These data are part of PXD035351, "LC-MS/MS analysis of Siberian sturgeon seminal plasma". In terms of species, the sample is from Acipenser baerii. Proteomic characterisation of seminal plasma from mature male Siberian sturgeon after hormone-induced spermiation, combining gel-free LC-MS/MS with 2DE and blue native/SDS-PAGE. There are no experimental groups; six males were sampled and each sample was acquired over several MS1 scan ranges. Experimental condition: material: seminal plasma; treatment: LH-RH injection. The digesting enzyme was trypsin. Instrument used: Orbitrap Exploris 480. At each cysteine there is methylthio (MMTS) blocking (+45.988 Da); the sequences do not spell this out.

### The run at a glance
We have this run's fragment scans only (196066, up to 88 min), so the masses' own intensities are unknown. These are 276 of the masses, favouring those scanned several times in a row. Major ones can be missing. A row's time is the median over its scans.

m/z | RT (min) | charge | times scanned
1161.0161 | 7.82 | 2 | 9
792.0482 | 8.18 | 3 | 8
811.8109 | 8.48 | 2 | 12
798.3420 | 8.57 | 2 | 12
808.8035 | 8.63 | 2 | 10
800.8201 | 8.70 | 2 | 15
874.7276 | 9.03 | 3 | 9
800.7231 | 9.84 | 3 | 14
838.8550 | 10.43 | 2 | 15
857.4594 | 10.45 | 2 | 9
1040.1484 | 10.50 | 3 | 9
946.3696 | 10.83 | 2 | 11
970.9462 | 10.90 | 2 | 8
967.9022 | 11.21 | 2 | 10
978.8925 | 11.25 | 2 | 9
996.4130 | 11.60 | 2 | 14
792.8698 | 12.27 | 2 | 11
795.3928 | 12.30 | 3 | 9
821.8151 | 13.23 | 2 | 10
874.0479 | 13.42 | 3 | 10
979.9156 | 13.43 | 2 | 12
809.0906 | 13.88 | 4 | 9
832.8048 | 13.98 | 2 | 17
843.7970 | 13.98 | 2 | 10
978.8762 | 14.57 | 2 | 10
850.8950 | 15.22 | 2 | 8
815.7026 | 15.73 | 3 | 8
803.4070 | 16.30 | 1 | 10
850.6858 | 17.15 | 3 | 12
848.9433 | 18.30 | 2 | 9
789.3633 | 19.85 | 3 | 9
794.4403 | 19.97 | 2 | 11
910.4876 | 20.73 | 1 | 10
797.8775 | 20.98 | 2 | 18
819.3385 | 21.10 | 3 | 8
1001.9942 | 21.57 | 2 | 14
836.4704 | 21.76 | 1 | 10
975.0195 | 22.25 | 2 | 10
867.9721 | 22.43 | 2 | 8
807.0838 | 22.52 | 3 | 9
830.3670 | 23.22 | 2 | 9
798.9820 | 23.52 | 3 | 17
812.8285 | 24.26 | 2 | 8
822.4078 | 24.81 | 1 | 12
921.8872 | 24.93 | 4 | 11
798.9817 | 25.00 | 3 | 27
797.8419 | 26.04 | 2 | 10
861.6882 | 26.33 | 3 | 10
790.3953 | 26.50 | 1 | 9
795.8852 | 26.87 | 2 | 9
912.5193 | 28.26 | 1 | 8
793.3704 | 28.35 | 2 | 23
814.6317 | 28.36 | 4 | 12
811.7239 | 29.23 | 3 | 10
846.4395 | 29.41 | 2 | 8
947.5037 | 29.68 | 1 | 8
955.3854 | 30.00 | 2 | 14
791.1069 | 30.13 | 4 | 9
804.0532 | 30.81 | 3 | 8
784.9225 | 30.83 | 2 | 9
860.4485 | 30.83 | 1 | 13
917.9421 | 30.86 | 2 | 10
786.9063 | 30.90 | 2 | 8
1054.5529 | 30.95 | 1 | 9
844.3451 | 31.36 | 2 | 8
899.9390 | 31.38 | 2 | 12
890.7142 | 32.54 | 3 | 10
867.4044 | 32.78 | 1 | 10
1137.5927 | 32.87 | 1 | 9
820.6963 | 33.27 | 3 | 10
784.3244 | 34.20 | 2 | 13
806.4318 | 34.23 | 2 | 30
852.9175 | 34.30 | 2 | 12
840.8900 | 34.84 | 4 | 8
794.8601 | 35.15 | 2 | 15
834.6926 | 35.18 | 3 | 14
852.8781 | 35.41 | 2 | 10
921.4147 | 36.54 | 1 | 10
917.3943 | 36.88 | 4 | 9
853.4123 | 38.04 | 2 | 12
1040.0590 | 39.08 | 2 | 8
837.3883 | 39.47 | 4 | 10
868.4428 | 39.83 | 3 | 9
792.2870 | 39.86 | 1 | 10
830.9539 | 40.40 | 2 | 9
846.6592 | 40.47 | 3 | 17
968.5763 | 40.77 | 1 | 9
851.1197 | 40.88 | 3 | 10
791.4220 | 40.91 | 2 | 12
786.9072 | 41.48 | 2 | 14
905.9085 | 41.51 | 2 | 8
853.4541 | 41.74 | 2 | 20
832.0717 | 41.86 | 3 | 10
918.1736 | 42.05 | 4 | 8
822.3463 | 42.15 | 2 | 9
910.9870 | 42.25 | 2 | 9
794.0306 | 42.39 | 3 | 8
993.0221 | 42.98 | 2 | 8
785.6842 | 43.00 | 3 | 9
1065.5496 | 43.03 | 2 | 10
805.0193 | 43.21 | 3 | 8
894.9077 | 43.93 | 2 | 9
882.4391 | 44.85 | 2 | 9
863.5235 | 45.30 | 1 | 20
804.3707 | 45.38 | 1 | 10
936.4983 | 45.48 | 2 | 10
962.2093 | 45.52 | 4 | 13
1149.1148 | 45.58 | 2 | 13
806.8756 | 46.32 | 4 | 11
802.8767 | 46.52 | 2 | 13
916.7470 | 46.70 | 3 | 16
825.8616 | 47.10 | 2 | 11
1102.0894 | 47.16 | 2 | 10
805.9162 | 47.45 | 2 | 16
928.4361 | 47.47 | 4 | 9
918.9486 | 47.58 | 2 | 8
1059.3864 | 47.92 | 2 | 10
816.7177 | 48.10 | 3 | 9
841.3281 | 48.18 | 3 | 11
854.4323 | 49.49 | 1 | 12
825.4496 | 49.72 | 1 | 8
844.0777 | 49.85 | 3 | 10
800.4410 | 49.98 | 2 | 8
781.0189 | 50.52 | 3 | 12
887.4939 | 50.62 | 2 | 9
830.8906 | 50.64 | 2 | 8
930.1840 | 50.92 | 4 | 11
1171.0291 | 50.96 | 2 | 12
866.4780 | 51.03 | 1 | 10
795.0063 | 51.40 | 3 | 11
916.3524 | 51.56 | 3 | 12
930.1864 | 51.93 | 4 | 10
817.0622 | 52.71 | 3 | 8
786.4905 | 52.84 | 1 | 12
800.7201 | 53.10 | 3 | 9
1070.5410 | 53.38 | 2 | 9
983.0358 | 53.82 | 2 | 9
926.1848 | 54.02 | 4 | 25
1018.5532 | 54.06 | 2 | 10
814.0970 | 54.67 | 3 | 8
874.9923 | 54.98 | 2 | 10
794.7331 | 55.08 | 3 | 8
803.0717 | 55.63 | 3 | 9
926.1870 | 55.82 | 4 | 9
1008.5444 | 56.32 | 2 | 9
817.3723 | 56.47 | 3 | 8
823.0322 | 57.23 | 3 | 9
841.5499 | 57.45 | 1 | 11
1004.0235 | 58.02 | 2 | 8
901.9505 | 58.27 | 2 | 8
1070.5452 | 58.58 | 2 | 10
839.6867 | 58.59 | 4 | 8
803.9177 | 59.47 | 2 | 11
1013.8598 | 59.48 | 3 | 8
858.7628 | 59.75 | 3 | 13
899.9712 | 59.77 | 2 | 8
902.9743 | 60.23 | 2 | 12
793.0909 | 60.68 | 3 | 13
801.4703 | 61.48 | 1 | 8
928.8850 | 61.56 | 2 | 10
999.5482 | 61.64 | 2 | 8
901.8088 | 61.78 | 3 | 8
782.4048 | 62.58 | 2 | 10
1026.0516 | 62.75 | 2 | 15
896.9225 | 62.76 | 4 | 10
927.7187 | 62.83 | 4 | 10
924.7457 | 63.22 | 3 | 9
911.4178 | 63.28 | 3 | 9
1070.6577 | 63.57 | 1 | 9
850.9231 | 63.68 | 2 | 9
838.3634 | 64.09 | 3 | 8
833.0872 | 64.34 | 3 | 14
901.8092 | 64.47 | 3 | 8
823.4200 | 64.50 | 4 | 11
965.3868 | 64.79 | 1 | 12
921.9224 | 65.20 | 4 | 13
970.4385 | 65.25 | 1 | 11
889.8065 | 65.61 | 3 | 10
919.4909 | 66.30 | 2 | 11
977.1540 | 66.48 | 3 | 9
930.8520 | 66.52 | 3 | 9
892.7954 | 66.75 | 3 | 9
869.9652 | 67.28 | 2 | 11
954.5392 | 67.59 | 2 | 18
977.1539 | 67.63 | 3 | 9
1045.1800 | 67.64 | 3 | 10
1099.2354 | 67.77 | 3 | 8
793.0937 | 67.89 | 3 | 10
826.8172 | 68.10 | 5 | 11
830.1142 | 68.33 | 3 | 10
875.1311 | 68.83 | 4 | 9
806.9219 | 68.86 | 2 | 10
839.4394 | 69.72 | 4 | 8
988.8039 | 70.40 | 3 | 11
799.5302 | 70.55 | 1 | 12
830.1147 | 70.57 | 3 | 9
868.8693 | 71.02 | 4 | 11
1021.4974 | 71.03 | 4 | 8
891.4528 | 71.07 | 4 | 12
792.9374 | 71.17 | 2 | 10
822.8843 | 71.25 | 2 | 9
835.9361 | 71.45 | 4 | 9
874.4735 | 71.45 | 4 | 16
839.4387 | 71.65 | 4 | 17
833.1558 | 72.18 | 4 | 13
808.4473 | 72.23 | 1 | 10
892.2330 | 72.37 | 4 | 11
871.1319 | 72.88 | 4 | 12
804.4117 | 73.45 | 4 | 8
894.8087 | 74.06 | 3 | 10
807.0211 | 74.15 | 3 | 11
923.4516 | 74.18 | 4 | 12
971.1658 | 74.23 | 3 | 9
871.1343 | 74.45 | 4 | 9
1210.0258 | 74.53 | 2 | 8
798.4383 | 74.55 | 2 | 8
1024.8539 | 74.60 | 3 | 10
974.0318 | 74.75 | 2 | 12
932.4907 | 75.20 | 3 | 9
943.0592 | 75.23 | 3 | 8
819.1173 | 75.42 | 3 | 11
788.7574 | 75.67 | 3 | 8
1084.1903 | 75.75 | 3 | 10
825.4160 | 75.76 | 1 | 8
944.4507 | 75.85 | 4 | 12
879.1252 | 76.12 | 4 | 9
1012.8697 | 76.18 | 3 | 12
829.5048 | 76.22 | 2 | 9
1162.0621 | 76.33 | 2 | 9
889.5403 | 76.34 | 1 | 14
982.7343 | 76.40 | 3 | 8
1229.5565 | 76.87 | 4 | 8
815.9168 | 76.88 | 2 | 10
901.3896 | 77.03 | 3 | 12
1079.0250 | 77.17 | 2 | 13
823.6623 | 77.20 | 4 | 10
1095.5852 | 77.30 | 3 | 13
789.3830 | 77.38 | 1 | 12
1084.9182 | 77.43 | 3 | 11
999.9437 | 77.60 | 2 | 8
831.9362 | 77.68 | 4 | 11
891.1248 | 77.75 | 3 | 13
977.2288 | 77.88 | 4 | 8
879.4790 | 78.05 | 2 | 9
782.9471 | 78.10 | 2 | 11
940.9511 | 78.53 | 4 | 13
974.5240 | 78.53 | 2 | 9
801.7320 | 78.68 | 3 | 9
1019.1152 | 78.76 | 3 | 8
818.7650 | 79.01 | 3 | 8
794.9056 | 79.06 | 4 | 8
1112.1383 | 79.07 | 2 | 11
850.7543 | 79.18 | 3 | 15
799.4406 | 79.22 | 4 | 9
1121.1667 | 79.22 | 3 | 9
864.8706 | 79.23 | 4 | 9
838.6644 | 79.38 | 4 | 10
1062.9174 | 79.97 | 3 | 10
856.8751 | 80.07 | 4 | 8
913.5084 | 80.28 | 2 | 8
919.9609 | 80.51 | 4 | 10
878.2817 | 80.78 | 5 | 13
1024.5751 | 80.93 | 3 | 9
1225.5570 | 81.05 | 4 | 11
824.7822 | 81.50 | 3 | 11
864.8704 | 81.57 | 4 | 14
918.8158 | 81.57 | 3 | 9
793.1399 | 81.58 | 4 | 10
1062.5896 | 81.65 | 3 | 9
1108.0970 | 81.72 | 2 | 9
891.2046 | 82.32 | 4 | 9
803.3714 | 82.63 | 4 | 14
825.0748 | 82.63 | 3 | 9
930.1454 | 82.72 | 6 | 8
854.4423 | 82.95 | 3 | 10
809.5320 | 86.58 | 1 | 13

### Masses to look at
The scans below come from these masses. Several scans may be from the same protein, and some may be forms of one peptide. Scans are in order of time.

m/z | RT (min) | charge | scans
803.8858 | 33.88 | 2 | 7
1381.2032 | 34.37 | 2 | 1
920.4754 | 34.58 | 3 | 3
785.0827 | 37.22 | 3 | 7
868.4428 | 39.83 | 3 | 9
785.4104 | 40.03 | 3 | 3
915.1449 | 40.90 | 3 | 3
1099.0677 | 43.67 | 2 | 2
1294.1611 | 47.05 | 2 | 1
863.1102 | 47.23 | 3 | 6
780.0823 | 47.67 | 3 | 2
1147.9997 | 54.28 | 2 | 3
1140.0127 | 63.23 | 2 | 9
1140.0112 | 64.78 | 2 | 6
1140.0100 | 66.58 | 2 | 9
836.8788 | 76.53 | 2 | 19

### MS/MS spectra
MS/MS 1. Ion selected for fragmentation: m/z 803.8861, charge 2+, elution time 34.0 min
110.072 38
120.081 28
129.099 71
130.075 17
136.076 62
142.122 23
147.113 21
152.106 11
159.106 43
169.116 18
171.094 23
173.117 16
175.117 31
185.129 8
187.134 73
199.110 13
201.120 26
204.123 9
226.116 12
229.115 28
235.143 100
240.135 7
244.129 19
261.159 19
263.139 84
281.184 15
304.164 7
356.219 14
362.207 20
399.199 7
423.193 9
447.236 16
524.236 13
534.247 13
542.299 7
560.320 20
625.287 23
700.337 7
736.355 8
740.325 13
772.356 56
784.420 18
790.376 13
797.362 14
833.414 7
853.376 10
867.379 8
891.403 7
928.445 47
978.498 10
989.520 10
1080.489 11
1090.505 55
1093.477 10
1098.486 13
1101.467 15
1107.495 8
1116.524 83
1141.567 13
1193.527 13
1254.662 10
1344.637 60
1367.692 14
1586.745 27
Possible peptides:
- YVVESTGVFTTM(ox)EK - 99%
Peaks accounted for: 120.081 [immonium F], 136.076 [immonium Y], 147.113 [y1], 235.143 [a2], 263.139 [b2], 304.164 [internal GVF], 362.207 [b3], 423.193 [y3], 524.236 [y4], 625.287 [y5], 736.355 [b7], 772.356 [y6], 928.445 [y8], 1116.524 [y10], 1344.637 [y12]

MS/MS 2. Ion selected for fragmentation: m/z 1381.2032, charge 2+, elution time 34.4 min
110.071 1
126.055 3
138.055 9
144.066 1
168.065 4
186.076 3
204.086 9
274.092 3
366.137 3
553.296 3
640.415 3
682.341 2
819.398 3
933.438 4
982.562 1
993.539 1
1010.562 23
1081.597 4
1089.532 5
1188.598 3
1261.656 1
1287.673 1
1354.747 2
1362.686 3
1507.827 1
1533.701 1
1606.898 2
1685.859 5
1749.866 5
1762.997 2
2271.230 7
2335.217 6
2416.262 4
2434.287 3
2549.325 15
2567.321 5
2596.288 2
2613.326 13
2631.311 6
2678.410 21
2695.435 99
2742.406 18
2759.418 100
Possible peptides:
- RVIISAPSADAPM(ox)FVVGVNHEKYDK isolated at M+2 - 95%
Peaks accounted for: 110.071 [immonium H], 553.296 [y4], 640.415 [b6], 682.341 [y5], 819.398 [y6], 933.438 [y7], 982.562 [a10], 993.539 [b10-NH3], 1010.562 [b10], 1081.597 [b11], 1089.532 [y9], 1188.598 [y10], 1287.673 [y11], 1507.827 [b15-CH4SO], 1606.898 [b16-CH4SO], 1685.859 [y15-CH4SO], 1749.866 [y15], 2271.230 [b22-CH4SO], 2335.217 [b22], 2434.287 [b23-CH4SO], 2549.325 [b24-CH4SO], 2596.288 [b24-NH3], 2613.326 [b24], 2759.418 [precursor]

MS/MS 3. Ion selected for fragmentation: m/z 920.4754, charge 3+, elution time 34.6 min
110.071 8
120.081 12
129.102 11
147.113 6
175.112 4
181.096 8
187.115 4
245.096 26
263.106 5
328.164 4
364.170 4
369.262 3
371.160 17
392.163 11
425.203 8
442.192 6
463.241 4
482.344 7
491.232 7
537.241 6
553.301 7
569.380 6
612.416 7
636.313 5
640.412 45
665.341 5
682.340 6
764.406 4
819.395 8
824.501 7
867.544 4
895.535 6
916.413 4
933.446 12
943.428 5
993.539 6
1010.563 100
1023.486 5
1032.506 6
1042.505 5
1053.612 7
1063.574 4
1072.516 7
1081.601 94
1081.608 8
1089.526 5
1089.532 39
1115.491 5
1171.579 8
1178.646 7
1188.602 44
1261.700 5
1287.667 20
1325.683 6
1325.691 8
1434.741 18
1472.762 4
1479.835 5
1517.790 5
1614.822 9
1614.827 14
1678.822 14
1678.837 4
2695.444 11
Possible peptides:
- RVIISAPSADAPM(ox)FVVGVNHEKYDK - 99%
Peaks accounted for: 110.071 [immonium H], 120.081 [immonium F], 129.102 [y1-H2O], 147.113 [y1], 245.096 [internal PM(ox)], 369.262 [b3], 392.163 [internal PM(ox)F], 425.203 [y3], 442.192 [internal PSADA], 482.344 [b4], 491.232 [internal PM(ox)FV], 553.301 [y4], 569.380 [b5], 612.416 [a6], 640.412 [b6], 682.340 [y5], 819.395 [y6], 824.501 [b8], 867.544 [a9], 895.535 [b9], 916.413 [y7-NH3], 933.446 [y7], 993.539 [b10-NH3], 1010.563 [b10], 1032.506 [y8], 1053.612 [a11], 1072.516 [y9-NH3], 1081.601 [b11], 1089.532 [y9], 1171.579 [y10-NH3], 1178.646 [b12], 1188.602 [y10], 1287.667 [y11], 1325.691 [b13], 1434.741 [y12], 1472.762 [b14], 1614.827 [y14-CH4SO], 1678.822 [y14]

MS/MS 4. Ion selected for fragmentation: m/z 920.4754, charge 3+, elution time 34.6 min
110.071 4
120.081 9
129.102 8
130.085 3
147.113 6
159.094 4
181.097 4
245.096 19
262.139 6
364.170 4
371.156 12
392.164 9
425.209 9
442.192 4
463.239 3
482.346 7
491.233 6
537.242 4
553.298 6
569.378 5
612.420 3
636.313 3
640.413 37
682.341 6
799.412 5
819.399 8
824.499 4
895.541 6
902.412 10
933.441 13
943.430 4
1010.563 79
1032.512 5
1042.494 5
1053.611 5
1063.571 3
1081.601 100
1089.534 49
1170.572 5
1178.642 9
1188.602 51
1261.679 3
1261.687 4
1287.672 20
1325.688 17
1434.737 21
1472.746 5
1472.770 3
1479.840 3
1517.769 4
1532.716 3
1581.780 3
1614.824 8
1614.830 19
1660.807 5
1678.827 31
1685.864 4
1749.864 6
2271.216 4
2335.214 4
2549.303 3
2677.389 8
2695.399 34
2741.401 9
The same precursor as scan 3 and at about the same time. The peaks in common include that scan's y6, y7, y8, y9, y10, y11, y12 and y14.
Possible peptides:
- RVIISAPSADAPM(ox)FVVGVNHEKYDK - 99%
Peaks accounted for: 110.071 [immonium H], 120.081 [b2-NH3²⁺], 129.102 [y1-H2O], 130.085 [y1-NH3], 147.113 [y1], 245.096 [internal PM(ox)], 262.139 [y2], 371.156 [internal PSAD], 392.164 [internal PM(ox)F], 442.192 [internal PSADA], 482.346 [b4], 491.233 [internal PM(ox)FV], 553.298 [y4], 569.378 [b5], 612.420 [a6], 640.413 [b6], 682.341 [y5], 819.399 [y6], 824.499 [b8], 895.541 [b9], 933.441 [y7], 1010.563 [b10], 1032.512 [y8], 1053.611 [a11], 1081.601 [b11], 1089.534 [y9], 1188.602 [y10], 1261.687 [b13-CH4SO], 1287.672 [y11], 1325.688 [b13], 1434.737 [y12], 1472.746 [b14], 1517.769 [y13-CH4SO], 1581.780 [y13], 1614.830 [y14-CH4SO], 1660.807 [y14-H2O], 1678.827 [y14], 1685.864 [y15-CH4SO], 1749.864 [y15], 2271.216 [b22-CH4SO], 2335.214 [b22], 2549.303 [b24-CH4SO]

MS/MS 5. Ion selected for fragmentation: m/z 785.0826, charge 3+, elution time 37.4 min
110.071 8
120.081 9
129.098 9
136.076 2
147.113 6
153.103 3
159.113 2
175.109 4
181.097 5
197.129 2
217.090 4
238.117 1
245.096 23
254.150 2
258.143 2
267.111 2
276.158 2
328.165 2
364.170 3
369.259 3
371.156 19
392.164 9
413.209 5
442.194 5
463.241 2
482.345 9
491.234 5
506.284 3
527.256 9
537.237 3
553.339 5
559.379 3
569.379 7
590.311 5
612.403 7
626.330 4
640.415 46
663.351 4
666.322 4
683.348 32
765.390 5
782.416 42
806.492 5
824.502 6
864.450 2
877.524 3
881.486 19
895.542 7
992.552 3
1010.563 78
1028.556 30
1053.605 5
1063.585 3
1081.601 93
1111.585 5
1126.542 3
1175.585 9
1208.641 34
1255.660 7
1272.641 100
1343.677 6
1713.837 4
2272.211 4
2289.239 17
Against scan 3, the neutral mass is about 406.18 Da lighter. Shared peaks include scan 3's b4, b5, b6, b8, b9, b10, b11 and y1. Shifted by that mass: scan 3's y5 to 276.158 (y2 here), y6 to 413.209 (y3 here), y7 to 527.256 (y4 here), y8 to 626.330 (y5 here), y9 to 683.348 (y6 here).
Possible peptides:
- RVIISAPSADAPM(ox)FVVGVNHEK - 99%
Peaks accounted for: 110.071 [immonium H], 120.081 [b2-NH3²⁺], 147.113 [y1], 245.096 [internal PM(ox)], 258.143 [y2-H2O], 267.111 [internal HE], 276.158 [y2], 369.259 [b3], 371.156 [internal PSAD], 392.164 [internal PM(ox)F], 413.209 [y3], 442.194 [internal PSADA], 482.345 [b4], 491.234 [internal PM(ox)FV], 527.256 [y4], 569.379 [b5], 626.330 [y5], 640.415 [b6], 663.351 [b13²⁺], 666.322 [y6-NH3], 683.348 [y6], 765.390 [y7-NH3], 782.416 [y7], 806.492 [b8-H2O], 824.502 [b8], 864.450 [b17²⁺], 877.524 [b9-H2O], 881.486 [y8], 895.542 [b9], 992.552 [b10-H2O], 1010.563 [b10], 1028.556 [y9], 1053.605 [a11], 1063.585 [b11-H2O], 1081.601 [b11], 1111.585 [y10-CH4SO], 1175.585 [y10], 1208.641 [y11-CH4SO], 1272.641 [y11], 1343.677 [y12], 1713.837 [y16]

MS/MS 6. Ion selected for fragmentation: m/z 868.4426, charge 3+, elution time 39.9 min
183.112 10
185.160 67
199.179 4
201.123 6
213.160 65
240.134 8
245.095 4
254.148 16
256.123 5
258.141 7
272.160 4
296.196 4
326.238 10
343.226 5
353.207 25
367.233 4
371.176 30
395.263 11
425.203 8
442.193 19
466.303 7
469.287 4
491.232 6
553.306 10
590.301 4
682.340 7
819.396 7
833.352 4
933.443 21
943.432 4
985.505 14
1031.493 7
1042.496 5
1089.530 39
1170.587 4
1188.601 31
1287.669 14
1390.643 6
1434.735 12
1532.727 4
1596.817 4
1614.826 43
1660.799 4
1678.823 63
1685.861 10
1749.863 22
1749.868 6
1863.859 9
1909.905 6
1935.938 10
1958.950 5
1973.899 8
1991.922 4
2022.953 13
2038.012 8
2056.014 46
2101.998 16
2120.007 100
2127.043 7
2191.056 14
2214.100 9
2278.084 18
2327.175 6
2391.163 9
Compared with scan 3, the neutral mass is about 156.10 Da lighter. Recurring here: scan 3's y5, y6, y7, y9, y10, y11, y12 and y14. Shifted by that mass: scan 3's b3 to 213.160 (b2 here).
Possible peptides:
- VIISAPSADAPM(ox)FVVGVNHEKYDK - 99%
Peaks accounted for: 183.112 [internal IS-H2O], 201.123 [internal IS], 213.160 [b2], 245.095 [internal PM(ox)], 254.148 [internal ISA-H2O], 272.160 [internal ISA], 395.263 [b4-H2O], 425.203 [y3], 442.193 [internal PSADA], 466.303 [b5-H2O], 491.232 [internal PM(ox)FV], 590.301 [internal PM(ox)FVV], 682.340 [y5], 819.396 [y6], 933.443 [y7], 1089.530 [y9], 1170.587 [y10-H2O], 1188.601 [y10], 1287.669 [y11], 1434.735 [y12], 1614.826 [y14-CH4SO], 1660.799 [y14-H2O], 1678.823 [y14], 1685.861 [y15-CH4SO], 1749.863 [y15], 1935.938 [y17], 1958.950 [y18-CH4SO], 2022.953 [y18], 2056.014 [y19-CH4SO], 2101.998 [y19-H2O], 2120.007 [y19], 2127.043 [y20-CH4SO], 2191.056 [y20], 2278.084 [y21], 2327.175 [y22-CH4SO], 2391.163 [y22]

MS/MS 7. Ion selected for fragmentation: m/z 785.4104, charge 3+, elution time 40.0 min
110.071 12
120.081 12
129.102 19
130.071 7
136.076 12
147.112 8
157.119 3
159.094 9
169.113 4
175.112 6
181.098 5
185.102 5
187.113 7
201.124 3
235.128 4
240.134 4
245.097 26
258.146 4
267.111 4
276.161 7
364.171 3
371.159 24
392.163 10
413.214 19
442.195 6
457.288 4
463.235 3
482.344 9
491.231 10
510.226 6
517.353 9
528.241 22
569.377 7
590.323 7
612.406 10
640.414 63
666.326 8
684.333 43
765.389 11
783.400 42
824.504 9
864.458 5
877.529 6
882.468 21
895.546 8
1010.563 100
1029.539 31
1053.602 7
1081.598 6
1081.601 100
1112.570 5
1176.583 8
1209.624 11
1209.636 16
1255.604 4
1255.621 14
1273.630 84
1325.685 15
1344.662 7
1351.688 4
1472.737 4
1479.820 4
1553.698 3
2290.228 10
Against scan 5, this peptide measures about 0.98 Da heavier. The peaks in common include scan 5's b6, b8, b9, b10, b11, b17²⁺, y1 and y3. Moved by the same mass: that scan's y4 to 528.241, y6 to 684.333, y7 to 783.400, y8 to 882.468, y9 to 1029.539.
Possible peptides:
- RVIISAPSADAPM(ox)FVVGVN(deam)HEK - 90%
- RVIISAPSADAP(ox)MFVVGVN(deam)HEK - 10%
The doubt is over which residue is modified.
Peaks accounted for, taking the likeliest candidate: 110.071 [immonium H], 120.081 [b2-NH3²⁺], 129.102 [y1-H2O], 147.112 [y1], 201.124 [internal IS], 245.097 [internal PM(ox)], 258.146 [y2-H2O], 267.111 [internal HE], 371.159 [internal PSAD], 392.163 [internal PM(ox)F], 413.214 [y3], 442.195 [internal PSADA], 482.344 [b4], 491.231 [internal PM(ox)FV], 510.226 [y4-H2O], 528.241 [y4], 569.377 [b5], 640.414 [b6], 666.326 [y6-H2O], 684.333 [y6], 765.389 [y7-H2O], 783.400 [y7], 824.504 [b8], 864.458 [b17²⁺], 877.529 [b9-H2O], 882.468 [y8], 895.546 [b9], 1010.563 [b10], 1029.539 [y9], 1053.602 [a11], 1081.601 [b11], 1112.570 [y10-CH4SO], 1176.583 [y10], 1209.624 [y11-CH4SO], 1255.621 [y11-H2O], 1273.630 [y11], 1325.685 [b13], 1344.662 [y12], 1472.737 [b14]

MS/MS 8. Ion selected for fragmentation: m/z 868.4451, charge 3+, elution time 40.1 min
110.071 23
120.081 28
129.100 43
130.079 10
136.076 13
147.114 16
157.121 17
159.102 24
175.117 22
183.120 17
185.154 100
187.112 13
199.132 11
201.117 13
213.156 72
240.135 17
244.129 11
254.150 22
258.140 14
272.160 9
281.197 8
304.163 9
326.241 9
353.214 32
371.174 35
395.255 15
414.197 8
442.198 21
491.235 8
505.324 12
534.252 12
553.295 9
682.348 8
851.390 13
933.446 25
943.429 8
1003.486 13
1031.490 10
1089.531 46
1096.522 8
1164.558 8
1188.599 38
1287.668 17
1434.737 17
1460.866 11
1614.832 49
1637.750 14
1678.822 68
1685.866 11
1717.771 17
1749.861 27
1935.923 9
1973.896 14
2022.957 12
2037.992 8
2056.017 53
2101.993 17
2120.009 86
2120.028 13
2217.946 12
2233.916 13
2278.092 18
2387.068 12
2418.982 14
Same precursor as scan 6 and at about the same time. Recurring here: scan 6's y11, y12, y14, y15, y17, y18, y19 and y21.
Possible peptides:
- VIISAPSADAPM(ox)FVVGVNHEKYDK - 98%
Peaks accounted for: 110.071 [immonium H], 120.081 [immonium F], 136.076 [immonium Y], 147.114 [y1], 213.156 [b2], 244.129 [y2-H2O], 254.150 [internal ISA-H2O], 272.160 [internal ISA], 326.241 [b3], 491.235 [internal PM(ox)FV], 553.295 [y4], 933.446 [y7], 1089.531 [y9], 1188.599 [y10], 1287.668 [y11], 1434.737 [y12], 1614.832 [y14-CH4SO], 1678.822 [y14], 1685.866 [y15-CH4SO], 1749.861 [y15], 1935.923 [y17], 2022.957 [y18], 2056.017 [y19-CH4SO], 2101.993 [y19-H2O], 2120.009 [y19], 2278.092 [y21]

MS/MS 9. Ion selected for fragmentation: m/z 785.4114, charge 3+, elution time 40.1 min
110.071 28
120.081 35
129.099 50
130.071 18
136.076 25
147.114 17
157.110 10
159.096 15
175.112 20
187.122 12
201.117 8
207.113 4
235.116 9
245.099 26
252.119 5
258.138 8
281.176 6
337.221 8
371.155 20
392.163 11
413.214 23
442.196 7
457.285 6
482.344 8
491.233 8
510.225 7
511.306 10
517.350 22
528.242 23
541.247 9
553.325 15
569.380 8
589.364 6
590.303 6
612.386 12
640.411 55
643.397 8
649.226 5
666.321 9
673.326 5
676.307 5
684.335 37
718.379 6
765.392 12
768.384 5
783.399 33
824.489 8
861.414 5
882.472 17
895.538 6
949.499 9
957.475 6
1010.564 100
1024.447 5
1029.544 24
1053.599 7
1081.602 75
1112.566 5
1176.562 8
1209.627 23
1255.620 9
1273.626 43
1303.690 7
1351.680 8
The same precursor as scan 7 and at about the same time. The peaks in common include that scan's y3, y4, y6, y7, y8, y9, y10 and y11.
Possible peptides:
- RVIISAPSADAPM(ox)FVVGVN(deam)HEK - 90%
- RVIISAPSADAP(ox)MFVVGVN(deam)HEK - 10%
The doubt is over which residue is modified.
Peaks accounted for, taking the likeliest candidate: 110.071 [immonium H], 120.081 [b2-NH3²⁺], 147.114 [y1], 207.113 [y3²⁺], 371.155 [internal PSAD], 392.163 [internal PM(ox)F], 413.214 [y3], 442.196 [internal PSADA], 482.344 [b4], 491.233 [internal PM(ox)FV], 510.225 [y4-H2O], 528.242 [y4], 569.380 [b5], 590.303 [internal PM(ox)FVV], 640.411 [b6], 666.321 [y6-H2O], 684.335 [y6], 765.392 [y7-H2O], 783.399 [y7], 824.489 [b8], 882.472 [y8], 895.538 [b9], 1010.564 [b10], 1029.544 [y9], 1081.602 [b11], 1176.562 [y10], 1209.627 [y11-CH4SO], 1255.620 [y11-H2O], 1273.626 [y11]

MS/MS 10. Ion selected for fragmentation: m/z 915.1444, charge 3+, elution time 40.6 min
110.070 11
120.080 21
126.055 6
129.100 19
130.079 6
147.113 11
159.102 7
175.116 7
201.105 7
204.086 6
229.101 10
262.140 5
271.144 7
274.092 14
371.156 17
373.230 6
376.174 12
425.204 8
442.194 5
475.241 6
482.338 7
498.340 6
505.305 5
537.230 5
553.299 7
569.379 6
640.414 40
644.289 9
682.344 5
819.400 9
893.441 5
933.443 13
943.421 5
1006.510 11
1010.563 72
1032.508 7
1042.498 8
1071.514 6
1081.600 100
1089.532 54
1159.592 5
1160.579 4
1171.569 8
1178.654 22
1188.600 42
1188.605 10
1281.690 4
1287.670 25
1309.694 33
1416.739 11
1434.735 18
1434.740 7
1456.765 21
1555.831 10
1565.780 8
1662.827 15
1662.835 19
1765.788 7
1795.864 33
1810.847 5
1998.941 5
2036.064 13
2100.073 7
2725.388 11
Compared with scan 3, the neutral mass is about 15.99 Da lighter. The peaks in common include scan 3's y5, y6, y7, y8, y9, y10, y11 and y12. Moved by the same mass: scan 3's b13 to 1309.694, b14 to 1456.765, y14 to 1662.835.
Possible peptides:
- RVIISAPSADAPMFVVGVNHEKYDK - 99%
Peaks accounted for: 110.070 [immonium H], 120.080 [b2-NH3²⁺], 147.113 [y1], 201.105 [internal PM-CO], 229.101 [internal PM], 262.140 [y2], 371.156 [internal PSAD], 425.204 [y3], 442.194 [internal PSADA], 475.241 [internal PMFV], 553.299 [y4], 569.379 [b5], 640.414 [b6], 682.344 [y5], 819.400 [y6], 933.443 [y7], 1010.563 [b10], 1032.508 [y8], 1071.514 [y9-H2O], 1081.600 [b11], 1089.532 [y9], 1171.569 [y10-NH3], 1178.654 [b12], 1188.600 [y10], 1287.670 [y11], 1309.694 [b13], 1416.739 [y12-H2O], 1434.740 [y12], 1456.765 [b14], 1555.831 [b15], 1565.780 [y13], 1662.835 [y14]

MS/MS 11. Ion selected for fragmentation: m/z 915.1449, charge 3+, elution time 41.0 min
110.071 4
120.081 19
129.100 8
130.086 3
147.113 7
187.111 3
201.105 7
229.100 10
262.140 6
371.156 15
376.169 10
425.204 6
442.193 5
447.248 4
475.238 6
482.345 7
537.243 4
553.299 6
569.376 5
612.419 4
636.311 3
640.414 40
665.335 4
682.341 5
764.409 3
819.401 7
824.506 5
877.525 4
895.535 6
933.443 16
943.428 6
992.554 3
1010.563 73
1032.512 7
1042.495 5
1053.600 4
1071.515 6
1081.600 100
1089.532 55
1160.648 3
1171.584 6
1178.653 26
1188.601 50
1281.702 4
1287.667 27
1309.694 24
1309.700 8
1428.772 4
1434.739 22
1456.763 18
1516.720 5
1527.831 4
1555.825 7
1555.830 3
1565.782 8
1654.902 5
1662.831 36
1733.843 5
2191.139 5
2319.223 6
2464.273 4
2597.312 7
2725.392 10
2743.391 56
The same precursor as scan 10 and at about the same time. Recurring here: scan 10's y7, y8, y9, y10, y11, y12, y13 and y14.
Possible peptides:
- RVIISAPSADAPMFVVGVNHEKYDK - 99%
Peaks accounted for: 110.071 [immonium H], 120.081 [b2-NH3²⁺], 130.086 [y1-NH3], 147.113 [y1], 201.105 [internal PM-CO], 229.100 [internal PM], 262.140 [y2], 371.156 [internal PSAD], 376.169 [internal PMF], 425.204 [y3], 442.193 [internal PSADA], 475.238 [internal PMFV], 482.345 [b4], 553.299 [y4], 569.376 [b5], 612.419 [a6], 640.414 [b6], 682.341 [y5], 819.401 [y6], 824.506 [b8], 877.525 [b9-H2O], 895.535 [b9], 933.443 [y7], 992.554 [b10-H2O], 1010.563 [b10], 1032.512 [y8], 1053.600 [a11], 1071.515 [y9-H2O], 1081.600 [b11], 1089.532 [y9], 1160.648 [b12-H2O], 1171.584 [y10-NH3], 1178.653 [b12], 1188.601 [y10], 1281.702 [a13], 1287.667 [y11], 1309.694 [b13], 1428.772 [a14], 1434.739 [y12], 1456.763 [b14], 1527.831 [a15], 1555.830 [b15], 1565.782 [y13], 1654.902 [b16], 1662.831 [y14], 2191.139 [b21], 2319.223 [b22], 2464.273 [b23-H2O], 2597.312 [b24]

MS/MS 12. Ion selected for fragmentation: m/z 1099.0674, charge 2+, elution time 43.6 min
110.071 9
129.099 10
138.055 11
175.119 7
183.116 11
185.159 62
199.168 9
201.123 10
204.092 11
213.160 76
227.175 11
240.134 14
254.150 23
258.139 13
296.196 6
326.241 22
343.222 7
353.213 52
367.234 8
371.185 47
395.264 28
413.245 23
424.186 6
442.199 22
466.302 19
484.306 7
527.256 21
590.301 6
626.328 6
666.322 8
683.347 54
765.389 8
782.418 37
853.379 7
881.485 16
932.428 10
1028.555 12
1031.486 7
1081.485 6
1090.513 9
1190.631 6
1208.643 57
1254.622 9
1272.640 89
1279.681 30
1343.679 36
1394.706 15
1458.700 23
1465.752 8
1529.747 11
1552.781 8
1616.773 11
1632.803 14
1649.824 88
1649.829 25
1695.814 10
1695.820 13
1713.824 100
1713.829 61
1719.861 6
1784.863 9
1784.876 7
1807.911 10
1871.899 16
Relative to scan 5, this peptide measures about 156.11 Da lighter. The peaks in common include that scan's y5, y6, y7, y8, y9, y11, y12 and y16. Shifted by that mass: scan 5's b3 to 213.160 (b2 here), b4 to 326.241 (b3 here).
Possible peptides:
- VIISAPSADAPM(ox)FVVGVNHEK - 99%
Peaks accounted for: 110.071 [immonium H], 201.123 [internal IS], 213.160 [b2], 227.175 [internal II], 326.241 [b3], 395.264 [b4-H2O], 466.302 [b5-H2O], 527.256 [y4], 590.301 [internal PM(ox)FVV], 626.328 [y5], 666.322 [y6-NH3], 683.347 [y6], 782.418 [y7], 881.485 [y8], 1028.555 [y9], 1208.643 [y11-CH4SO], 1254.622 [y11-H2O], 1272.640 [y11], 1279.681 [y12-CH4SO], 1343.679 [y12], 1394.706 [y13-CH4SO], 1458.700 [y13], 1465.752 [y14-CH4SO], 1529.747 [y14], 1552.781 [y15-CH4SO], 1616.773 [y15], 1649.829 [y16-CH4SO], 1695.814 [y16-H2O], 1713.829 [y16], 1784.863 [y17], 1871.899 [y18]

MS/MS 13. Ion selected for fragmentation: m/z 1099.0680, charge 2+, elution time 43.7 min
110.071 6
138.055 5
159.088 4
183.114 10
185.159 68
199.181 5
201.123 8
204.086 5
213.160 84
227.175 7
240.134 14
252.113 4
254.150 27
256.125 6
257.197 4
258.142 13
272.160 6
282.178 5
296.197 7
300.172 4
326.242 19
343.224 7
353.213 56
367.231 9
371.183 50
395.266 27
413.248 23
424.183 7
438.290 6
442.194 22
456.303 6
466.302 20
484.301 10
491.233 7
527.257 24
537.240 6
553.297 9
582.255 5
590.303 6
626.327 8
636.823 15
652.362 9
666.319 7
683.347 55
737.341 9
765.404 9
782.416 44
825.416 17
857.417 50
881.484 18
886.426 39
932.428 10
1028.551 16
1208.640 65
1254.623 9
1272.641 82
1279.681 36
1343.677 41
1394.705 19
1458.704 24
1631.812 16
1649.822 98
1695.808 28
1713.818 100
The same precursor as scan 12 and at about the same time. Recurring here: scan 12's y6, y7, y8, y9, y11, y12, y13 and y16.
Possible peptides:
- VIISAPSADAPM(ox)FVVGVNHEK - 99%
Peaks accounted for: 110.071 [immonium H], 183.114 [internal IS-H2O], 199.181 [internal II-CO], 201.123 [internal IS], 213.160 [b2], 227.175 [internal II], 254.150 [internal ISA-H2O], 258.142 [y2-H2O], 272.160 [internal ISA], 326.242 [b3], 395.266 [b4-H2O], 442.194 [internal PSADA], 466.302 [b5-H2O], 491.233 [internal PM(ox)FV], 527.257 [y4], 590.303 [internal PM(ox)FVV], 626.327 [y5], 636.823 [y11²⁺], 666.319 [y6-NH3], 683.347 [y6], 782.416 [y7], 825.416 [y16-CH4SO²⁺], 857.417 [y16²⁺], 881.484 [y8], 1028.551 [y9], 1208.640 [y11-CH4SO], 1254.623 [y11-H2O], 1272.641 [y11], 1279.681 [y12-CH4SO], 1343.677 [y12], 1394.705 [y13-CH4SO], 1458.704 [y13], 1649.822 [y16-CH4SO], 1695.808 [y16-H2O], 1713.818 [y16]

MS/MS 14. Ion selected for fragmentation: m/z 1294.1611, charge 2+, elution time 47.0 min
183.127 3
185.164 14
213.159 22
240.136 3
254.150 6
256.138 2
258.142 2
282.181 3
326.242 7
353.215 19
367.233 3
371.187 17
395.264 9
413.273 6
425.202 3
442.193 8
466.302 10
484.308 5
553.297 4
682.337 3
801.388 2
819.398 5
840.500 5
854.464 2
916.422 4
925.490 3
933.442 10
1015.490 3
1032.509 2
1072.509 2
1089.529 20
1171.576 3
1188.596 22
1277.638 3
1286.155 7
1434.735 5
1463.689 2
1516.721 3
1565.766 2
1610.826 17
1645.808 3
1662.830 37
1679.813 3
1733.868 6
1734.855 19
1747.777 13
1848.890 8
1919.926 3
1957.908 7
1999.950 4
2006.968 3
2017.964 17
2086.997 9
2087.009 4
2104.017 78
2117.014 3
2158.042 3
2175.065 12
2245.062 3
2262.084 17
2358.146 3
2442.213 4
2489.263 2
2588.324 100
Relative to scan 6, the neutral mass is about 16.00 Da lighter. Shared peaks include that scan's b2, y3, y5, y6, y7, y9, y10 and y12. Shifted by that mass: scan 6's y14 to 1662.830, y15 to 1733.868, y17 to 1919.926, y18 to 2006.968, y19 to 2104.017.
Possible peptides:
- VIISAPSADAPMFVVGVNHEKYDK - 99%
Peaks accounted for: 185.164 [a2], 213.159 [b2], 326.242 [b3], 395.264 [b4-H2O], 413.273 [b4], 425.202 [y3], 442.193 [internal PSADA], 466.302 [b5-H2O], 484.308 [b5], 553.297 [y4], 682.337 [y5], 801.388 [y6-H2O], 819.398 [y6], 854.464 [b9], 916.422 [y7-NH3], 925.490 [b10], 933.442 [y7], 1015.490 [y8-NH3], 1032.509 [y8], 1072.509 [y9-NH3], 1089.529 [y9], 1171.576 [y10-NH3], 1188.596 [y10], 1434.735 [y12], 1565.766 [y13], 1645.808 [y14-NH3], 1662.830 [y14], 1733.868 [y15], 1848.890 [y16], 1919.926 [y17], 2006.968 [y18], 2086.997 [y19-NH3], 2104.017 [y19], 2158.042 [y20-NH3], 2175.065 [y20], 2245.062 [y21-NH3], 2262.084 [y21], 2358.146 [y22-NH3]

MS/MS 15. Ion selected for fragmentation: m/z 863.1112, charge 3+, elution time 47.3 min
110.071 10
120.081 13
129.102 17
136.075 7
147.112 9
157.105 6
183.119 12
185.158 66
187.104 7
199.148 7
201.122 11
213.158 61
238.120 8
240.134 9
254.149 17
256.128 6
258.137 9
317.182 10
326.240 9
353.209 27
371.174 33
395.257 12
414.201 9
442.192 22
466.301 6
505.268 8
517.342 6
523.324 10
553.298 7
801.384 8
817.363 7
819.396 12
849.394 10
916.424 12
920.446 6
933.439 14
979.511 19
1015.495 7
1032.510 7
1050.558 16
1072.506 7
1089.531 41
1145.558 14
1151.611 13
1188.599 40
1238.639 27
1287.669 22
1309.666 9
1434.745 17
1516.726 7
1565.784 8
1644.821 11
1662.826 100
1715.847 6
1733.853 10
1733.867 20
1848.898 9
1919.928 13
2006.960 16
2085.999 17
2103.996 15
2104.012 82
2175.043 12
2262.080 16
Same neutral mass as scan 14, at another charge and at about the same time. Recurring here: scan 14's y14, y15, y16, y17, y18, y19, y20 and y21.
Possible peptides:
- VIISAPSADAPMFVVGVNHEKYDK - 99%
Peaks accounted for: 110.071 [immonium H], 120.081 [immonium F], 129.102 [y1-H2O], 136.075 [immonium Y], 147.112 [y1], 213.158 [b2], 238.120 [internal SAP-H2O], 256.128 [internal SAP], 326.240 [b3], 442.192 [internal PSADA], 466.301 [b5-H2O], 553.298 [y4], 801.384 [y6-H2O], 819.396 [y6], 916.424 [y7-NH3], 933.439 [y7], 1032.510 [y8], 1072.506 [y9-NH3], 1089.531 [y9], 1188.599 [y10], 1287.669 [y11], 1434.745 [y12], 1565.784 [y13], 1644.821 [y14-H2O], 1662.826 [y14], 1715.847 [y15-H2O], 1733.867 [y15], 1848.898 [y16], 1919.928 [y17], 2006.960 [y18], 2085.999 [y19-H2O], 2104.012 [y19], 2175.043 [y20], 2262.080 [y21]
Probable second peptide in the scan: ISESASTATQYAVELR (2+, m/z 863.44): 201.122 [b2], 1050.558 [y9], 1151.611 [y10], 1238.639 [y11], 1309.666 [y12]

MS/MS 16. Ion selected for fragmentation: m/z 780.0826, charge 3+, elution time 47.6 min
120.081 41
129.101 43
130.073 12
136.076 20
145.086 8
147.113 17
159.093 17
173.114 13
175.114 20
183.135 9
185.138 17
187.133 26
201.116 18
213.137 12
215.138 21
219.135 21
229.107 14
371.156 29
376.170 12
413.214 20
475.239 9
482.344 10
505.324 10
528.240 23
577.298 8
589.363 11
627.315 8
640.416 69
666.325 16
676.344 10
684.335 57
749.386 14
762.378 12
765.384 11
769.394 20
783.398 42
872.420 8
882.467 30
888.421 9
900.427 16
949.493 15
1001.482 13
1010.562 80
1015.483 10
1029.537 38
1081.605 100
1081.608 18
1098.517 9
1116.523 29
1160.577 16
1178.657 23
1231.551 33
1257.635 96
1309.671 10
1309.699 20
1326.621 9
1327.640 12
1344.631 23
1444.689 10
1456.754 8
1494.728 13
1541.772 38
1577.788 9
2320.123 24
Compared with scan 7, this peptide measures about 15.98 Da lighter. Recurring here: scan 7's b11, y1, y3, y4, y6, y7, y8 and y9. Shifted by that mass: that scan's b13 to 1309.699, b14 to 1456.754, y10 to 1160.577, y11 to 1257.635.
Possible peptides:
- RVIISAPSADAPMFVVGVN(deam)HEK - 99%
Peaks accounted for: 120.081 [b2-NH3²⁺], 129.101 [y1-H2O], 147.113 [y1], 185.138 [b3²⁺], 371.156 [internal PSAD], 376.170 [internal PMF], 413.214 [y3], 475.239 [internal PMFV], 482.344 [b4], 528.240 [y4], 627.315 [y5], 640.416 [b6], 666.325 [y6-H2O], 684.335 [y6], 765.384 [y7-H2O], 783.398 [y7], 882.467 [y8], 1010.562 [b10], 1029.537 [y9], 1081.605 [b11], 1160.577 [y10], 1178.657 [b12], 1257.635 [y11], 1309.699 [b13], 1456.754 [b14]

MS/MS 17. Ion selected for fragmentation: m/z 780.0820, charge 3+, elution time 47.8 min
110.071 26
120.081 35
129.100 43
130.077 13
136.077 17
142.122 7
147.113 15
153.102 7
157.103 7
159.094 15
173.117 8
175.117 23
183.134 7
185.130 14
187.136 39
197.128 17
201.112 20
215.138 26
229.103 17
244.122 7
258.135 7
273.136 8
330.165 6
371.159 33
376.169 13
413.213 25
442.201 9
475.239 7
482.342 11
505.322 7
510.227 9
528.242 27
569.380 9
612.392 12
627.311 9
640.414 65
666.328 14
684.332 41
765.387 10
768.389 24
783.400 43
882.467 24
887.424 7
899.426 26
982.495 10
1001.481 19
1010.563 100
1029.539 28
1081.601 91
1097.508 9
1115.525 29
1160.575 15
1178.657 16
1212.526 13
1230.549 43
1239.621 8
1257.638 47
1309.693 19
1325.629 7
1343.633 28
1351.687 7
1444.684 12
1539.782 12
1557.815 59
The same precursor as scan 16 and at about the same time. Shared peaks include scan 16's y4, y5, y6, y7, y8, y9, y10 and y11.
Possible peptides:
- RVIISAPSADAPMFVVGVN(deam)HEK - 99%
Peaks accounted for: 110.071 [immonium H], 120.081 [b2-NH3²⁺], 147.113 [y1], 371.159 [internal PSAD], 376.169 [internal PMF], 413.213 [y3], 475.239 [internal PMFV], 482.342 [b4], 510.227 [y4-H2O], 528.242 [y4], 569.380 [b5], 627.311 [y5], 640.414 [b6], 684.332 [y6], 765.387 [y7-H2O], 783.400 [y7], 882.467 [y8], 1010.563 [b10], 1029.539 [y9], 1081.601 [b11], 1160.575 [y10], 1178.657 [b12], 1239.621 [y11-H2O], 1257.638 [y11], 1309.693 [b13]

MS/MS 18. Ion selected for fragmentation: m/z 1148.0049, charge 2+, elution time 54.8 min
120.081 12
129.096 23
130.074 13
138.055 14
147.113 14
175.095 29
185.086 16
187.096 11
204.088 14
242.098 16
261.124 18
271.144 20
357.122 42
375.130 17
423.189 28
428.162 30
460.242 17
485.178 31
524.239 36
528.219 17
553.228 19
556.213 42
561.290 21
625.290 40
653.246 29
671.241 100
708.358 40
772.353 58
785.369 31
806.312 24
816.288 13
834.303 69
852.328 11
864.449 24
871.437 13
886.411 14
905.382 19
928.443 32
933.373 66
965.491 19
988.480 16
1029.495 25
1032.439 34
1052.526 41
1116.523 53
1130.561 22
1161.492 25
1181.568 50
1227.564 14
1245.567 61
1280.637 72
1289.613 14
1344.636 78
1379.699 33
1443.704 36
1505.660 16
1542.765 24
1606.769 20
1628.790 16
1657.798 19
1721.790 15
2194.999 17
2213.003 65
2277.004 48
Against scan 1, this peptide measures about 688.24 Da heavier. The peaks in common include that scan's y1, y3, y4, y5, y6, y8, y10 and y12.
Possible peptides:
- W(ox)GDAGADYVVESTGVFTTM(ox)EK - 65%
- GW(ox)DAGADYVVESTGVFTTM(ox)EK - 5%
- something unlisted - 30%
The order of two neighbouring residues is in doubt.
Peaks accounted for, taking the likeliest candidate: 120.081 [immonium F], 147.113 [y1], 357.122 [b3-H2O], 375.130 [b3], 423.189 [y3], 428.162 [b4-H2O], 460.242 [y4-CH4SO], 485.178 [b5-H2O], 524.239 [y4], 556.213 [b6-H2O], 561.290 [y5-CH4SO], 625.290 [y5], 671.241 [b7-H2O], 708.358 [y6-CH4SO], 772.353 [y6], 834.303 [b8-H2O], 864.449 [y8-CH4SO], 928.443 [y8], 933.373 [b9-H2O], 965.491 [y9-CH4SO], 1029.495 [y9], 1032.439 [b10-H2O], 1052.526 [y10-CH4SO], 1116.523 [y10], 1161.492 [b11-H2O], 1181.568 [y11-CH4SO], 1227.564 [y11-H2O], 1245.567 [y11], 1280.637 [y12-CH4SO], 1344.636 [y12], 1379.699 [y13-CH4SO], 1443.704 [y13], 1505.660 [b15-H2O], 1542.765 [y14-CH4SO], 1606.769 [y14], 1657.798 [y15-CH4SO], 1721.790 [y15]

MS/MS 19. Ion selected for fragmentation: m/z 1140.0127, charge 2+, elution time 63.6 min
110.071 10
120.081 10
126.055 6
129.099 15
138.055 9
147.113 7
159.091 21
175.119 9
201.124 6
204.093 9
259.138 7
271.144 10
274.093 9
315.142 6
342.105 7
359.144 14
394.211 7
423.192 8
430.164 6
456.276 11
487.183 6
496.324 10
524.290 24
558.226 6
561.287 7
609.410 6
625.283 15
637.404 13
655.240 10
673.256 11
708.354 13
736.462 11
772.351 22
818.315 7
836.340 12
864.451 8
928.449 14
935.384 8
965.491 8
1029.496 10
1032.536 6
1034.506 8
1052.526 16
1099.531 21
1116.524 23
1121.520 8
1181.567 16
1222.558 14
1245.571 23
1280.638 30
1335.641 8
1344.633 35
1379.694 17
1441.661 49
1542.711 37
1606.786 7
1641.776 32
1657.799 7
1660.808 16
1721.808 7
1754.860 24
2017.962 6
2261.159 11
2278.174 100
Compared with scan 1, this peptide measures about 672.25 Da heavier. Recurring here: scan 1's y1, y3, y5, y6, y8, y10 and y12. Shifted by that mass: scan 1's b2 to 935.384 (b9 here).
Possible peptides:
- WGDAGADYVVESTGVFTTM(ox)EK - 99%
Peaks accounted for: 120.081 [immonium F], 147.113 [y1], 159.091 [immonium W], 423.192 [y3], 430.164 [b4], 558.226 [b6], 561.287 [y5-CH4SO], 625.283 [y5], 655.240 [b7-H2O], 673.256 [b7], 708.354 [y6-CH4SO], 772.351 [y6], 818.315 [b8-H2O], 864.451 [y8-CH4SO], 928.449 [y8], 935.384 [b9], 965.491 [y9-CH4SO], 1029.496 [y9], 1052.526 [y10-CH4SO], 1116.524 [y10], 1181.567 [y11-CH4SO], 1245.571 [y11], 1280.638 [y12-CH4SO], 1344.633 [y12], 1606.786 [y14], 1657.799 [y15-CH4SO], 1721.808 [y15]

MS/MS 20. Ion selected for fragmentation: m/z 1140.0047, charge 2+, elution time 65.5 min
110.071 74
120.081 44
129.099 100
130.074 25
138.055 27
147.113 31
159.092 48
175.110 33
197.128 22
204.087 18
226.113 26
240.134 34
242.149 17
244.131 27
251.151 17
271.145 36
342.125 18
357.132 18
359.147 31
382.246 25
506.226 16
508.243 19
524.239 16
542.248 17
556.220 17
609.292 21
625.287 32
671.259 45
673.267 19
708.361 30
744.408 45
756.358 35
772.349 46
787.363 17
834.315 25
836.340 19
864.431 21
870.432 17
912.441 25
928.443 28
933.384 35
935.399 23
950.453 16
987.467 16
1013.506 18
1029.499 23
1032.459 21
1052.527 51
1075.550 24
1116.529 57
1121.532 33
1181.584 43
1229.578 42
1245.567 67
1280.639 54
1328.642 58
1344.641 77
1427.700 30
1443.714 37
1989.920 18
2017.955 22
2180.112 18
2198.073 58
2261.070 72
Same precursor as scan 19, but 2 min later. Recurring here: that scan's y1, y5, y6, y8, y9, y10, y11 and y12.
Possible peptides:
- WGDAGADYVVESTGVFTTM(ox)EK - 99%
Peaks accounted for: 120.081 [immonium F], 147.113 [y1], 159.092 [immonium W], 506.226 [y4-H2O], 524.239 [y4], 625.287 [y5], 673.267 [b7], 708.361 [y6-CH4SO], 772.349 [y6], 928.443 [y8], 935.399 [b9], 1029.499 [y9], 1052.527 [y10-CH4SO], 1116.529 [y10], 1245.567 [y11], 1280.639 [y12-CH4SO], 1344.641 [y12], 1443.714 [y13]

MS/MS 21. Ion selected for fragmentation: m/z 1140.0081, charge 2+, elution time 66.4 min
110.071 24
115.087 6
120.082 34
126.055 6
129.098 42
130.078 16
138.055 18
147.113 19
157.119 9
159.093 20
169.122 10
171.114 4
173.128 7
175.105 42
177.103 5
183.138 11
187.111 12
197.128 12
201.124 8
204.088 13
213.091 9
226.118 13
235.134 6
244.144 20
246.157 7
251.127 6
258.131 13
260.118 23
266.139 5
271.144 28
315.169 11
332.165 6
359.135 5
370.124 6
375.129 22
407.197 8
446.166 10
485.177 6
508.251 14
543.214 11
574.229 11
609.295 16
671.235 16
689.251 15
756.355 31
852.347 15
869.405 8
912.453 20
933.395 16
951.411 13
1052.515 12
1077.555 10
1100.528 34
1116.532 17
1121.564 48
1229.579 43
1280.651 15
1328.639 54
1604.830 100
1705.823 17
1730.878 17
Possible peptides:
- W(ox)GDAGADYVVESTGVFTTMEK - 70%
- something unlisted - 30%
Peaks accounted for: 120.082 [immonium F], 147.113 [y1], 159.093 [immonium W], 375.129 [b3], 407.197 [y3], 446.166 [b4], 485.177 [b5-H2O], 508.251 [y4], 574.229 [b6], 609.295 [y5], 671.235 [b7-H2O], 689.251 [b7], 756.355 [y6], 912.453 [y8], 1100.528 [y10], 1229.579 [y11], 1328.639 [y12], 1705.823 [y15]

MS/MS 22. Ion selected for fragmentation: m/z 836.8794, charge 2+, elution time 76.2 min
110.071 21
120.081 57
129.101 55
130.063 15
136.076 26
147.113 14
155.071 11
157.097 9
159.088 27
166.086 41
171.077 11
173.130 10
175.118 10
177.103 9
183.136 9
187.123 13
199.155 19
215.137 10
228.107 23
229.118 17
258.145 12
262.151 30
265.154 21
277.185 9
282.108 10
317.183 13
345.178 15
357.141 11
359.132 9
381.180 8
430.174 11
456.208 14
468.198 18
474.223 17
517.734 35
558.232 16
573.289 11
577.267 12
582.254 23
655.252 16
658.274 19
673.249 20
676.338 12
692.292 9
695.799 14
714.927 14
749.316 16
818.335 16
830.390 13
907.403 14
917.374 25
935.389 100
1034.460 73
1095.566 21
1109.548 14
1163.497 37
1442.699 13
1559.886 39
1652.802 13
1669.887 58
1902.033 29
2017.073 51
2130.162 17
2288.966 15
Compared with scan 19, this peptide measures about 606.27 Da lighter. Recurring here: scan 19's b4, b6, b7 and b9. Moved by the same mass: that scan's y6 to 166.086 (y1 here).
Possible peptides:
- WGDAGADYVVESTGVF - 99%
Peaks accounted for: 120.081 [immonium F], 136.076 [immonium Y], 166.086 [y1], 258.145 [internal TGV], 265.154 [y2], 345.178 [internal STGV], 359.132 [b3], 430.174 [b4], 558.232 [b6], 655.252 [b7-H2O], 673.249 [b7], 917.374 [b9-H2O], 935.389 [b9], 1034.460 [b10], 1163.497 [b11]

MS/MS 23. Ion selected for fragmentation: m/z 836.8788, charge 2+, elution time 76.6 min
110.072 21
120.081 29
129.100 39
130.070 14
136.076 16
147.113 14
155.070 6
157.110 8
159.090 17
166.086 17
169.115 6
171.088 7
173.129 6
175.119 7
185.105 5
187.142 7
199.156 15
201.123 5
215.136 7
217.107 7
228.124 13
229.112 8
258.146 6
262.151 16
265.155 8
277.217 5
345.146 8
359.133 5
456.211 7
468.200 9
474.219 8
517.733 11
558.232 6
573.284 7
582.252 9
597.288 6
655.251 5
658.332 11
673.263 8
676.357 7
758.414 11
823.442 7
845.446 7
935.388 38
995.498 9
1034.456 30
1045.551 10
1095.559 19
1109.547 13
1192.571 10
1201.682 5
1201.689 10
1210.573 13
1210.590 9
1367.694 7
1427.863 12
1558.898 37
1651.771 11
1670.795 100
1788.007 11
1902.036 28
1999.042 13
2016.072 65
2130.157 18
The same precursor as scan 22 and at about the same time. Recurring here: that scan's b3, b6, b7, b9, b10, y1 and y2.
Possible peptides:
- WGDAGADYVVESTGVF - 90%
Peaks accounted for: 120.081 [immonium F], 136.076 [immonium Y], 159.090 [immonium W], 166.086 [y1], 265.155 [y2], 359.133 [b3], 558.232 [b6], 655.251 [b7-H2O], 673.263 [b7], 935.388 [b9], 1034.456 [b10]

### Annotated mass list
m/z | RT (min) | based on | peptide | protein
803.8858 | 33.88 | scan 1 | YVVESTGVFTTM(ox)EK | Glyceraldehyde-3-phosphate dehydrogenase (A0A444UNJ5)
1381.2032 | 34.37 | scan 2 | RVIISAPSADAPM(ox)FVVGVNHEKYDK isolated at M+2 | Glyceraldehyde-3-phosphate dehydrogenase (A0A444UNJ5)
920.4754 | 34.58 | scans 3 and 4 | RVIISAPSADAPM(ox)FVVGVNHEKYDK | Glyceraldehyde-3-phosphate dehydrogenase (A0A444UNJ5)
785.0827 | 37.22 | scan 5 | RVIISAPSADAPM(ox)FVVGVNHEK | Glyceraldehyde-3-phosphate dehydrogenase (A0A444UNJ5)
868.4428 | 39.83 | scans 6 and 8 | VIISAPSADAPM(ox)FVVGVNHEKYDK | Glyceraldehyde-3-phosphate dehydrogenase (A0A444UNJ5)
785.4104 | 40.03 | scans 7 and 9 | RVIISAPSADAPM(ox)FVVGVN(deam)HEK (site uncertain) | Glyceraldehyde-3-phosphate dehydrogenase (A0A444UNJ5)
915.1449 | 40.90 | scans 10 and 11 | RVIISAPSADAPMFVVGVNHEKYDK | Glyceraldehyde-3-phosphate dehydrogenase (A0A444UNJ5)
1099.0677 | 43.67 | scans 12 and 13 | VIISAPSADAPM(ox)FVVGVNHEK | Glyceraldehyde-3-phosphate dehydrogenase (A0A444UNJ5)
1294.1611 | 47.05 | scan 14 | VIISAPSADAPMFVVGVNHEKYDK | Glyceraldehyde-3-phosphate dehydrogenase (A0A444UNJ5)
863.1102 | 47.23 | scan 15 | VIISAPSADAPMFVVGVNHEKYDK | Glyceraldehyde-3-phosphate dehydrogenase (A0A444UNJ5)
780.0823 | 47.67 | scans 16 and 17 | RVIISAPSADAPMFVVGVN(deam)HEK | Glyceraldehyde-3-phosphate dehydrogenase (A0A444UNJ5)
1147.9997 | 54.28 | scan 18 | W(ox)GDAGADYVVESTGVFTTM(ox)EK (uncertain) | Glyceraldehyde-3-phosphate dehydrogenase (A0A444UNJ5), if the peptide is right
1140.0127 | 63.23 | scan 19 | WGDAGADYVVESTGVFTTM(ox)EK | Glyceraldehyde-3-phosphate dehydrogenase (A0A444UNJ5)
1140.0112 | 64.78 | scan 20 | WGDAGADYVVESTGVFTTM(ox)EK | Glyceraldehyde-3-phosphate dehydrogenase (A0A444UNJ5)
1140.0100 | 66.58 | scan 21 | W(ox)GDAGADYVVESTGVFTTMEK (uncertain) | Glyceraldehyde-3-phosphate dehydrogenase (A0A444UNJ5), if the peptide is right
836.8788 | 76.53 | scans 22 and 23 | WGDAGADYVVESTGVF | Glyceraldehyde-3-phosphate dehydrogenase (A0A444UNJ5)

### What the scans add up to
- Scans 1, 2, 3, 4, 5, 6, 7, 8, 9, 10, 11, 12, 13, 14, 15, 16, 17, 19, 20, 22 and 23: 7 peptides of Glyceraldehyde-3-phosphate dehydrogenase (EOD39_11521, A0A444UNJ5, Acipenser ruthenus). These scans cover residues 85-105 and 116-140 of its 333 residues. Scans 18 and 21 may belong here too.